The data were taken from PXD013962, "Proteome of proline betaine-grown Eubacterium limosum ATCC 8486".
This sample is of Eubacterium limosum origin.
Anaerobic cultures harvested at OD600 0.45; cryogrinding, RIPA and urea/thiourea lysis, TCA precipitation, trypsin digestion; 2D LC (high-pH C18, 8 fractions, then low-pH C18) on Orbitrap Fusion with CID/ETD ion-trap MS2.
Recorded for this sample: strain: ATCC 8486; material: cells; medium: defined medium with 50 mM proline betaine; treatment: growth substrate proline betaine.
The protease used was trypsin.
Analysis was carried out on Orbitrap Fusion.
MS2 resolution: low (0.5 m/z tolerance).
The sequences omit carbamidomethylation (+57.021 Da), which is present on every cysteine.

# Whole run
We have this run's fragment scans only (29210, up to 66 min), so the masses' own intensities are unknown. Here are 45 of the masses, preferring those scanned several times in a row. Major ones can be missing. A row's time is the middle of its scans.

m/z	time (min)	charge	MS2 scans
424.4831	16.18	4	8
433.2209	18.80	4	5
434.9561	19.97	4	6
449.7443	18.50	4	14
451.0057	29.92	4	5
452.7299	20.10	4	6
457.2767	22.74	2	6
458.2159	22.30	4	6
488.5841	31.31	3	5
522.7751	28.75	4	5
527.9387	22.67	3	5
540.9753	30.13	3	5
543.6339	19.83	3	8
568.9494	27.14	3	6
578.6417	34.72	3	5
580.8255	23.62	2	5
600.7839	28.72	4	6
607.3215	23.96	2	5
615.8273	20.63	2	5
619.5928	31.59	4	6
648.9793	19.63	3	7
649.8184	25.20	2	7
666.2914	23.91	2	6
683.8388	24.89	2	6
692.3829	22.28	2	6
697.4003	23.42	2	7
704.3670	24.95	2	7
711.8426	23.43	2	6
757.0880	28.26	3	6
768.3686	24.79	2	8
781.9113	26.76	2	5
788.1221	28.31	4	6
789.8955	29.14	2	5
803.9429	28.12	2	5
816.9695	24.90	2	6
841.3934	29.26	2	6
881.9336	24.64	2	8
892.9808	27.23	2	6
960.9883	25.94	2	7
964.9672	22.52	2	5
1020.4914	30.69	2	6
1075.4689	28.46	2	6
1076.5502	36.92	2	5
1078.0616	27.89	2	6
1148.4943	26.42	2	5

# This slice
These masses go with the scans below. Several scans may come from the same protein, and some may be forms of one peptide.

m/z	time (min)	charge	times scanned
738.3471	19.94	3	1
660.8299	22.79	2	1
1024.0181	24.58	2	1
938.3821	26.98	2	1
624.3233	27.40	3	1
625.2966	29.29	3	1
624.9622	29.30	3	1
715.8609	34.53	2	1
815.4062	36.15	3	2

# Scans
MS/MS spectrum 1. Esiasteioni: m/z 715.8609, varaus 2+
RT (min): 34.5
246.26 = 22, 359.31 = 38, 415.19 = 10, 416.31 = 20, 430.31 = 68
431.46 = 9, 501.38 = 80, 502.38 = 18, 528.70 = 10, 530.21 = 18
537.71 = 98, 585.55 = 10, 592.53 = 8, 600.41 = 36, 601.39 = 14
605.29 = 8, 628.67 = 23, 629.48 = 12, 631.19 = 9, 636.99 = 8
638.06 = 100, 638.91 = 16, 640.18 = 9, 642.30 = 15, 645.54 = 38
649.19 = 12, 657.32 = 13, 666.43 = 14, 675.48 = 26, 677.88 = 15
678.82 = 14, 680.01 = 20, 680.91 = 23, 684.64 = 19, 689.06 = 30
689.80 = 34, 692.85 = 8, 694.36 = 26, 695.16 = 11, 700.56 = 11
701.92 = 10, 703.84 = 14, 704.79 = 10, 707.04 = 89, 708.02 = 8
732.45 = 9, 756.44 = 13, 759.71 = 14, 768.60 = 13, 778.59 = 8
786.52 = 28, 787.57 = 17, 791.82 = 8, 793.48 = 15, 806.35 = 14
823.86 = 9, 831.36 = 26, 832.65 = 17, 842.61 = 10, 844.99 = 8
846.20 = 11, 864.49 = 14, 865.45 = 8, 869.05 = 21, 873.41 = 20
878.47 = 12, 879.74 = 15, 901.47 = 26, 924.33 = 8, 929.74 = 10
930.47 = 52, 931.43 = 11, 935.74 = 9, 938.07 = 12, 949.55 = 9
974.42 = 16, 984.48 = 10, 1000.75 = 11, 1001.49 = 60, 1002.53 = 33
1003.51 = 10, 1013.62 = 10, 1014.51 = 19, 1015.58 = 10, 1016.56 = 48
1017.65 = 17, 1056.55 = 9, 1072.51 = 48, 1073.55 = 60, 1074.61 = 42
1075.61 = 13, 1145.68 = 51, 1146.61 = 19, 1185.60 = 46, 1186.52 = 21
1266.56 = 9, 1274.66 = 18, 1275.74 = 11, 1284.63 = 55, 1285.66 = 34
Explained peaks: y(2) 246.26 | y(3) 359.31 | y(4) 430.31 | y(5) 501.38 | y(6) 600.41 | y(7) 786.52 | y(8) 901.47 | y(9) 1016.56 | y(10) 1145.68 | y(11) 1274.66 | y(11)++ 638.06 | b(4) 415.19 | b(5) 530.21 | b(7) 831.36 | b(8) 930.47 | b(9) 1001.49 | b(10) 1072.51 | b(11) 1185.60 | b(12) 1284.63 | p-H2O++ 707.04 | y(4) isotope 431.46 | y(5) isotope 502.38 | y(6) isotope 601.39 | y(7) isotope 787.57 | b(8) isotope 931.43 | b(9) isotope 1002.53 | y(9) isotope 1017.65 | y(10) isotope 1146.61 | b(11) isotope 1186.52 | y(11) isotope 1275.74 | b(12) isotope 1285.66
Shortlist:
#1 GVEEDDWVAALVK	firm
Protein: SAM-dependent methyltransferase (B2M23_03745, A0AAC9W2A0)

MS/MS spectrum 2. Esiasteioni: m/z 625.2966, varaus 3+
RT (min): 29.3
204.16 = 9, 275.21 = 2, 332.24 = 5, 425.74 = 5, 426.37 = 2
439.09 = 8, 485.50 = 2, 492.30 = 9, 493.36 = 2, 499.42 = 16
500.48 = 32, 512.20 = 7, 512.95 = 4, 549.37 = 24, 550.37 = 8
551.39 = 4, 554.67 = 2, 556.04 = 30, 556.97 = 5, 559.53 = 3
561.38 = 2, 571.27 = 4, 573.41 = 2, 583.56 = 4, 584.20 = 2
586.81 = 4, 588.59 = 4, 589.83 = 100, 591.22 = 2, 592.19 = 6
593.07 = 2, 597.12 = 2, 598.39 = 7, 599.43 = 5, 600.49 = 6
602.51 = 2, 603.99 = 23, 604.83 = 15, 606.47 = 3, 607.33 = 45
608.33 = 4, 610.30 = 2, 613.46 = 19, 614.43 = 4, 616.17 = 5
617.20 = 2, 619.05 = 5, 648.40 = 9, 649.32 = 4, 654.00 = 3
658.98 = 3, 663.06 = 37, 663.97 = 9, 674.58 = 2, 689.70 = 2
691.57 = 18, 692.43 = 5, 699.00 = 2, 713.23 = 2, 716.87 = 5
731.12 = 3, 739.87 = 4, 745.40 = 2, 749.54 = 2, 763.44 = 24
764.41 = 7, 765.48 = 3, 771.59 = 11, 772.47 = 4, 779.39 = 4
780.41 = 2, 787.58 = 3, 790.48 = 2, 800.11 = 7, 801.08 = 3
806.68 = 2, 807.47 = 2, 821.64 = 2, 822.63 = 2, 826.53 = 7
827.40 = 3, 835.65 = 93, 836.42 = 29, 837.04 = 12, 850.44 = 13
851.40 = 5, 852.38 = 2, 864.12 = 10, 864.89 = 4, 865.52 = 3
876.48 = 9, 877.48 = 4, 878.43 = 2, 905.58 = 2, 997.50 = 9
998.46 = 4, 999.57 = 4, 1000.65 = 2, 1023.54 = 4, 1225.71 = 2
Explained peaks: y(2) 204.16 | y(3) 275.21 | y(4) 332.24 | y(5) 492.30 | y(6) 549.37 | y(7) 648.40 | y(8) 763.44 | y(9) 876.48 | y(10) 1023.54 | b(6) 607.33 | b(8) 779.39 | b(9) 850.44 | b(9)++ 425.74 | b(10) 997.50 | b(10)++ 499.42 | b(11)++ 556.04 | b(12) 1225.71 | b(12)++ 613.46 | b(13)++ 663.06 | b(14)++ 691.57 | b(15)++ 771.59 | b(16)++ 800.11 | b(17)++ 835.65 | b(18)++ 864.12 | y(5) isotope 493.36 | y(6) isotope 550.37 | b(6) isotope 608.33 | y(7) isotope 649.32 | y(8) isotope 764.41 | b(8) isotope 780.41 | b(9) isotope 851.40 | y(9) isotope 877.48 | b(10) isotope 998.46
Shortlist:
#1 HGMLPADGAFLDVGCGAGK via the M+1 peak	firm
Protein: SAM-dependent methyltransferase (B2M23_03745, A0AAC9W2A0)

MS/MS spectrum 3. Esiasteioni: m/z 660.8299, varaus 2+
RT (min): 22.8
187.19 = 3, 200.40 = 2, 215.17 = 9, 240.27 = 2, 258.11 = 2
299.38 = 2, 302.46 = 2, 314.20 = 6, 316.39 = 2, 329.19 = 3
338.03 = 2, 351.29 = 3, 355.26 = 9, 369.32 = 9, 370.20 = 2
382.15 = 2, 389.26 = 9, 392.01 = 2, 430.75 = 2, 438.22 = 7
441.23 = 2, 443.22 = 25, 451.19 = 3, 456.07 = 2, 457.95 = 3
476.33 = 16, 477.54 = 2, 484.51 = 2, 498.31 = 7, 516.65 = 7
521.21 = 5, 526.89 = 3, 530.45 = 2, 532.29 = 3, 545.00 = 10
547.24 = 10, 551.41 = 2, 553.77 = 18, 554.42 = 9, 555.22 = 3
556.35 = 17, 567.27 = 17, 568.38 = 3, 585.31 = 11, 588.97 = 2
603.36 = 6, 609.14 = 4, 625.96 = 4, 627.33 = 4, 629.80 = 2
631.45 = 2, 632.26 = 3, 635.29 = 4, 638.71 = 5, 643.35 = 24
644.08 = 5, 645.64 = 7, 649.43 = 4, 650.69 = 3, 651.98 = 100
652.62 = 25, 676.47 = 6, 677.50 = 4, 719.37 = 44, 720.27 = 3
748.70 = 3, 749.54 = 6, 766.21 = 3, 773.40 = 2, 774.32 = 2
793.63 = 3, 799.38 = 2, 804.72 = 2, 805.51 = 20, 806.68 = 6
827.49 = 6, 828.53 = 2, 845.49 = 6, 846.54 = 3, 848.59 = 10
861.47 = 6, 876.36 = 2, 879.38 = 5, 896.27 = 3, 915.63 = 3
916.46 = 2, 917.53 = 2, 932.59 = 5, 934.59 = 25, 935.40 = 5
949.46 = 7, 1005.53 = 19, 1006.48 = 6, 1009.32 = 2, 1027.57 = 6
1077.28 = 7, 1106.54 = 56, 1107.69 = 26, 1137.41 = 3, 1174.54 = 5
Explained peaks: y(3) 389.26 | y(4) 476.33 | y(5) 547.24 | y(6) 676.47 | y(7) 805.51 | y(8) 934.59 | y(9) 1005.53 | y(10) 1106.54 | y(10)++ 553.77 | b(2) 215.17 | b(8) 845.49 | b(9) 932.59 | b(11) 1174.54 | y(10)-H2O++ 545.00 | b(4)-H2O 369.32 | b(5)-H2O 498.31 | b(6)-H2O 627.33 | b(8)-H2O 827.49 | b(10)-H2O 1027.57 | a(2) 187.19 | p-H2O++ 651.98 | p-NH3++ 652.62 | b(4)-H2O isotope 370.20 | y(7) isotope 806.68 | b(8)-H2O isotope 828.53 | b(8) isotope 846.54 | y(8) isotope 935.40 | y(9) isotope 1006.48 | y(10) isotope 1107.69
Shortlist:
#1 TLTAEEEASIEK	firm
Protein: SAM-dependent methyltransferase (B2M23_03745, A0AAC9W2A0)

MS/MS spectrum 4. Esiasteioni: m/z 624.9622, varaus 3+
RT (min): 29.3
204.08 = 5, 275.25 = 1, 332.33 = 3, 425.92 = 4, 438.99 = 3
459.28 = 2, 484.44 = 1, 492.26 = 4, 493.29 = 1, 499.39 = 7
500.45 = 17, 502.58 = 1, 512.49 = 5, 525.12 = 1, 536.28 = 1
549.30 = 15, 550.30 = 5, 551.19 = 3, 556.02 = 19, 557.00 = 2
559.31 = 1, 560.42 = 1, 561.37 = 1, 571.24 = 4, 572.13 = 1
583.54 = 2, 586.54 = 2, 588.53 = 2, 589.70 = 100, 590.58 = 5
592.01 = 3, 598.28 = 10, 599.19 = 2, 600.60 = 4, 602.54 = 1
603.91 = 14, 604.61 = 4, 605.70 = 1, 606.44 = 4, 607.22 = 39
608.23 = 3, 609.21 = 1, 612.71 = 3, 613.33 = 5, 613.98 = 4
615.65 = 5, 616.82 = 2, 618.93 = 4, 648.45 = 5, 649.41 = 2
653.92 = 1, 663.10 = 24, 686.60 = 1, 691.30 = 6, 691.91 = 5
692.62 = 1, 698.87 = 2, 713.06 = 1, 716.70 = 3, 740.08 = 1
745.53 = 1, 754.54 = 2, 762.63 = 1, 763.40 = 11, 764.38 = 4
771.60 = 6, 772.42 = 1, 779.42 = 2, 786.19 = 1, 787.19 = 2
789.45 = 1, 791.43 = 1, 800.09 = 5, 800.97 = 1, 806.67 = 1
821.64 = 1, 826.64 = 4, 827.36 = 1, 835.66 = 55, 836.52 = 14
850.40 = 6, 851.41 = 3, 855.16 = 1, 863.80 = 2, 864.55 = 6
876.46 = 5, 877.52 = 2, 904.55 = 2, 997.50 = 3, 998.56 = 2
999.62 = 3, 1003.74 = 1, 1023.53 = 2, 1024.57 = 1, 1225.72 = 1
Explained peaks: y(2) 204.08 | y(4) 332.33 | y(5) 492.26 | y(6) 549.30 | y(7) 648.45 | y(8) 763.40 | y(9) 876.46 | y(9)++ 438.99 | y(10) 1023.53 | y(10)++ 512.49 | b(6) 607.22 | b(9) 850.40 | b(9)++ 425.92 | b(10) 997.50 | b(10)++ 499.39 | b(11)++ 556.02 | b(12)++ 613.33 | b(13)++ 663.10 | b(14)++ 691.30 | b(15)++ 771.60 | b(16)++ 800.09 | b(17)++ 835.66 | y(5) isotope 493.29 | y(6) isotope 550.30 | b(6) isotope 608.23 | y(7) isotope 649.41 | y(8) isotope 764.38 | b(9) isotope 851.41 | y(9) isotope 877.52 | b(10) isotope 998.56 | y(10) isotope 1024.57
Shortlist:
#1 HGMLPADGAFLDVGCGAGK	firm
Protein: SAM-dependent methyltransferase (B2M23_03745, A0AAC9W2A0)

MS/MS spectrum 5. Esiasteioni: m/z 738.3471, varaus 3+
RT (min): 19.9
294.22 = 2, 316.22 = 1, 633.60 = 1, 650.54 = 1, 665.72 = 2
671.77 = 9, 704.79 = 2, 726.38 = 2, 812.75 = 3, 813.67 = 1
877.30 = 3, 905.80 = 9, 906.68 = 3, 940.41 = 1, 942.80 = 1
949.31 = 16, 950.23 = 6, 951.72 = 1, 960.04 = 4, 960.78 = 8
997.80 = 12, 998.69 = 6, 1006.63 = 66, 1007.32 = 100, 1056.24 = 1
Explained peaks: nothing assigned
Shortlist: unidentified

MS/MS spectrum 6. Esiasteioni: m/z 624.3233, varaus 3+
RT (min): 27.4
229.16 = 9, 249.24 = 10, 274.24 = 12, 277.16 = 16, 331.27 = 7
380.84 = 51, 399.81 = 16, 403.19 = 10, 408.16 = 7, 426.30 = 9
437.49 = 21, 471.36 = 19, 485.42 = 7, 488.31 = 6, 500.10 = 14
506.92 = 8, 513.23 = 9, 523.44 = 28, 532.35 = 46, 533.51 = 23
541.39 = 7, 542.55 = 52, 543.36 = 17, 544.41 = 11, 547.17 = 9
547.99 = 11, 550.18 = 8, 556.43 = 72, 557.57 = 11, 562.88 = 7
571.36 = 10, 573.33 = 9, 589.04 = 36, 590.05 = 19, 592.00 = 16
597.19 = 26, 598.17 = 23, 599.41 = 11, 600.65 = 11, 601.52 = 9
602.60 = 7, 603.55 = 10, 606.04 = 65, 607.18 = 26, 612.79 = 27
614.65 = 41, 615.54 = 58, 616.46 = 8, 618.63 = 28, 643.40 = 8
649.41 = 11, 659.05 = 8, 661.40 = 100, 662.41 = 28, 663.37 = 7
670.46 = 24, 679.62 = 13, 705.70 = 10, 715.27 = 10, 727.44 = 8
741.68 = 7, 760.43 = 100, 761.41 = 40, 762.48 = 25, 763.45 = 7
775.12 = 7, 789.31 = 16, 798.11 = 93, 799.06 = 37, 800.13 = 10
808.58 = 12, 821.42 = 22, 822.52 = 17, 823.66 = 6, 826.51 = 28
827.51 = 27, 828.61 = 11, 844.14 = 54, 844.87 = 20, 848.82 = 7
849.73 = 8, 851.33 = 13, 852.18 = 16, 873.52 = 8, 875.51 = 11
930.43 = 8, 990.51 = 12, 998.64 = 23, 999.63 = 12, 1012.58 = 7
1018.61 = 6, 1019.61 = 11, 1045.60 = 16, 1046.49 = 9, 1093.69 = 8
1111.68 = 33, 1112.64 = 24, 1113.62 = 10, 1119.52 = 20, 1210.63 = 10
Explained peaks: y(2) 274.24 | y(3) 403.19 | y(4) 532.35 | y(5) 661.40 | y(5)++ 331.27 | y(6) 760.43 | y(6)++ 380.84 | y(7) 873.52 | y(7)++ 437.49 | y(9) 1045.60 | y(9)++ 523.44 | y(13)++ 741.68 | y(14)++ 798.11 | b(2) 277.16 | b(6) 727.44 | b(7) 826.51 | b(8)++ 471.36 | b(9) 998.64 | b(9)++ 500.10 | b(10) 1111.68 | b(10)++ 556.43 | b(11) 1210.63 | b(11)++ 606.04 | b(12)++ 670.46 | y(5)-H2O 643.40 | a(2) 249.24 | p-H2O+++ 618.63 | y(5) isotope 662.41 | y(6) isotope 761.41 | b(9) isotope 999.63 | y(9) isotope 1046.49 | b(10) isotope 1112.64
Shortlist:
#1 YLIEHAVN(deam)GIVEEEVR	firm
Protein: SAM-dependent methyltransferase (B2M23_03745, A0AAC9W2A0)

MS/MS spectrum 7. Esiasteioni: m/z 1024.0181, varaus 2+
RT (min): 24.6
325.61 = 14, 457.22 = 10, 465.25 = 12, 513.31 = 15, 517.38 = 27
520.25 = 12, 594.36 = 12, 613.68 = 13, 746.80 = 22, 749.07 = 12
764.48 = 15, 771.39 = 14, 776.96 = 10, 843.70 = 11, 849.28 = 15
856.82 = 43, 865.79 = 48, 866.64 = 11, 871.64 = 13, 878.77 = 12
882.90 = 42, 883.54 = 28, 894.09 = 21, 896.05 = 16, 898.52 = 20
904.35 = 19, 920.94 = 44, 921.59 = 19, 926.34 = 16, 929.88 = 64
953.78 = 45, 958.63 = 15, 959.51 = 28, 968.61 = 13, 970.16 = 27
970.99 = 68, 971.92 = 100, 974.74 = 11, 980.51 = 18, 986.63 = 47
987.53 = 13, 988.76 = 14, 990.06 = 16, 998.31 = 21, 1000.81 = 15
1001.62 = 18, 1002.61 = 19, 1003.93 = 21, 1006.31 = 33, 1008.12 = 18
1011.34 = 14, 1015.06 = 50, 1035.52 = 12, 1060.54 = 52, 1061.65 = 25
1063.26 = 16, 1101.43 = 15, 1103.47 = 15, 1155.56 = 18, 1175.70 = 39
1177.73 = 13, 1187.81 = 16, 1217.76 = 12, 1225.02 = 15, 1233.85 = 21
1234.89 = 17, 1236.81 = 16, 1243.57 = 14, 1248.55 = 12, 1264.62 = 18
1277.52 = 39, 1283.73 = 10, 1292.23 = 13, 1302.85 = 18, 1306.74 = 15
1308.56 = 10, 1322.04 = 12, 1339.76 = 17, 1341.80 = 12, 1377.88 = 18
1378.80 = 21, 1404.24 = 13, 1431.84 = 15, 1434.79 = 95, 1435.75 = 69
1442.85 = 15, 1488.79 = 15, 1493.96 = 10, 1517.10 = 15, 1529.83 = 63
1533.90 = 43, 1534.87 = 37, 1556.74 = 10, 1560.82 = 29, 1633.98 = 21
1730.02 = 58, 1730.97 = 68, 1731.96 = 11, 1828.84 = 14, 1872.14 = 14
Explained peaks: nothing assigned
Shortlist: unassigned

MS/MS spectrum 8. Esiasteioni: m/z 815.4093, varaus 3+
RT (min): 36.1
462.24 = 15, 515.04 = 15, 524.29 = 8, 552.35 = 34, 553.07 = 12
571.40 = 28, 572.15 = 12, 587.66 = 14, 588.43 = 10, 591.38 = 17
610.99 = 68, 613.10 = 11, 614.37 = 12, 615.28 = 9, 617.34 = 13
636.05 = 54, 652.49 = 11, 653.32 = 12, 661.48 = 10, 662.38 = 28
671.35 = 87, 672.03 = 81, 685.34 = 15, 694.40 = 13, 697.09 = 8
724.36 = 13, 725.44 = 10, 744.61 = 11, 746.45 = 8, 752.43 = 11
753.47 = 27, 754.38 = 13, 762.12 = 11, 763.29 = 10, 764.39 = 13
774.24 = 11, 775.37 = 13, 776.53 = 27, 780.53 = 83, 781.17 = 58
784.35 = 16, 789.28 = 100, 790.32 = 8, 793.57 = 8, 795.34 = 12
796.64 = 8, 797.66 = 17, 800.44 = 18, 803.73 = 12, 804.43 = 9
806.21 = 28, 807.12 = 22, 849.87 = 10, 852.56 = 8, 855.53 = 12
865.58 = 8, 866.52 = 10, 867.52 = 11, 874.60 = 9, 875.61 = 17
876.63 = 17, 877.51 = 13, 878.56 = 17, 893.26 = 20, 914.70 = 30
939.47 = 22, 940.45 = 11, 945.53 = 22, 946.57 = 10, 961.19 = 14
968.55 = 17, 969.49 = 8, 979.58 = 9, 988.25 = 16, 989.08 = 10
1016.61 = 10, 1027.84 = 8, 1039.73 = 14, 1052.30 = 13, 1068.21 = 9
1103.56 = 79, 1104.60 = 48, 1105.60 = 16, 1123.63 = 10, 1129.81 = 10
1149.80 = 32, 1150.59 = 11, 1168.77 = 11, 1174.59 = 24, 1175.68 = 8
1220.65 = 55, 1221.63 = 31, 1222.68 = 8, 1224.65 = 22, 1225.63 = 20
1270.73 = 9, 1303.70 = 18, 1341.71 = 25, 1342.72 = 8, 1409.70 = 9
Explained peaks: y(4) 524.29 | y(5) 653.32 | y(6) 724.36 | y(8) 939.47 | y(11) 1220.65 | y(11)++ 610.99 | y(21)+++ 796.64 | b(6) 694.40 | b(8) 878.56 | b(11) 1224.65 | b(11)++ 613.10 | b(13)++ 697.09 | b(14)++ 753.47 | b(18)++ 961.19 | b(21)++ 1149.80 | y(12)++ or b(12)++ 661.48 | y(10) or b(10) 1123.63 | y(8) isotope 940.45 | y(11) isotope 1221.63 | b(11) isotope 1225.63
Shortlist:
#1 GKFDFVLANMTPAIQSAETFEK	firm
Protein: SAM-dependent methyltransferase (B2M23_03745, A0AAC9W2A0)

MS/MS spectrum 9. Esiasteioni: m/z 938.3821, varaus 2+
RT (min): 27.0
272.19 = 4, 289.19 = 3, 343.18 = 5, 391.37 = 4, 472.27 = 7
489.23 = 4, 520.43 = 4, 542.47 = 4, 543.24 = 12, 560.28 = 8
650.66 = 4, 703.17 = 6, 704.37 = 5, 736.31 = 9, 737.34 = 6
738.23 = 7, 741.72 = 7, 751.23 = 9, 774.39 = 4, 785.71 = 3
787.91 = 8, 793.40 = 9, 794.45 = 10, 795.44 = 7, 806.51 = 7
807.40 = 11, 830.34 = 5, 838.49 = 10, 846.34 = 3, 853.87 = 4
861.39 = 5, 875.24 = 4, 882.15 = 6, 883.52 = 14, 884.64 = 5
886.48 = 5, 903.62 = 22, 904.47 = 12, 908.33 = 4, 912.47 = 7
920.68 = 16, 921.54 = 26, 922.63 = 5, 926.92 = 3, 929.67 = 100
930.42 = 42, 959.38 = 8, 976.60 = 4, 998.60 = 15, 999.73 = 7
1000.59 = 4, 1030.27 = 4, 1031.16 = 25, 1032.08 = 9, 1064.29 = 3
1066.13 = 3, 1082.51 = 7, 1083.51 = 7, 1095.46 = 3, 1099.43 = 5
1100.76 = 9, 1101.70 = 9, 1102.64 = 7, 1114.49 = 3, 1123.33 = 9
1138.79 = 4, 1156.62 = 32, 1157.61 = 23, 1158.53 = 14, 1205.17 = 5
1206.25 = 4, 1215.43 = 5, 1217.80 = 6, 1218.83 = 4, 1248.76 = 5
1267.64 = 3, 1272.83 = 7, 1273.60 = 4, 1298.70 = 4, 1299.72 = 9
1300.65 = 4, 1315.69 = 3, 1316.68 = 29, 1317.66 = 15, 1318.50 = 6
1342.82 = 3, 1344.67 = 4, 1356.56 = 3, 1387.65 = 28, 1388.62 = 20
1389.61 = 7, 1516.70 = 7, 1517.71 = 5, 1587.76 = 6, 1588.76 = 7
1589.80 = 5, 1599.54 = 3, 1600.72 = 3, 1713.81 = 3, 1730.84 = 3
Explained peaks: y(3) 391.37 | y(4) 520.43 | y(6) 736.31 | y(7) 883.52 | y(8) 998.60 | y(10) 1156.62 | y(11) 1316.68 | y(12) 1387.65 | y(13) 1516.70 | y(14) 1587.76 | y(14)++ 794.45 | b(2) 289.19 | b(4) 489.23 | b(5) 560.28 | b(12) 1356.56 | y(9)-NH3 1082.51 | y(11)-H2O 1298.70 | y(15)-NH3 1730.84 | b(2)-NH3 272.19 | b(3)-NH3 343.18 | b(4)-NH3 472.27 | b(5)-NH3 543.24 | b(8)-NH3 861.39 | b(14)-NH3 1599.54 | p-H2O++ 929.67 | y(7) isotope 884.64 | y(8) isotope 999.73 | y(10) isotope 1157.61 | y(11) isotope 1317.66 | y(12) isotope 1388.62 | y(13) isotope 1517.71 | b(14)-NH3 isotope 1600.72
Shortlist:
#1 QCAEACGTDFSEEMIK	firm
Protein: SAM-dependent methyltransferase (B2M23_03745, A0AAC9W2A0)

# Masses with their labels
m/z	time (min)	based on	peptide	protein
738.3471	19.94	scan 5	unknown	-
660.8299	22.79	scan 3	TLTAEEEASIEK	SAM-dependent methyltransferase (A0AAC9W2A0)
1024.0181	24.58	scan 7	unknown	-
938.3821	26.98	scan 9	QCAEACGTDFSEEMIK	SAM-dependent methyltransferase (A0AAC9W2A0)
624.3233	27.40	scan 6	YLIEHAVN(deam)GIVEEEVR	SAM-dependent methyltransferase (A0AAC9W2A0)
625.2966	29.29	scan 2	HGMLPADGAFLDVGCGAGK via the M+1 peak	SAM-dependent methyltransferase (A0AAC9W2A0)
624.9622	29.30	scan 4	HGMLPADGAFLDVGCGAGK	SAM-dependent methyltransferase (A0AAC9W2A0)
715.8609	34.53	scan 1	GVEEDDWVAALVK	SAM-dependent methyltransferase (A0AAC9W2A0)
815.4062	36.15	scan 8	GKFDFVLANMTPAIQSAETFEK	SAM-dependent methyltransferase (A0AAC9W2A0)

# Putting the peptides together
- Scans 1, 2, 3, 4, 6, 8 and 9: 6 peptides of SAM-dependent methyltransferase (B2M23_03745, A0AAC9W2A0). These scans cover residues 36-48, 50-68, 76-91, 124-145 and 231-258 of its 268 residues.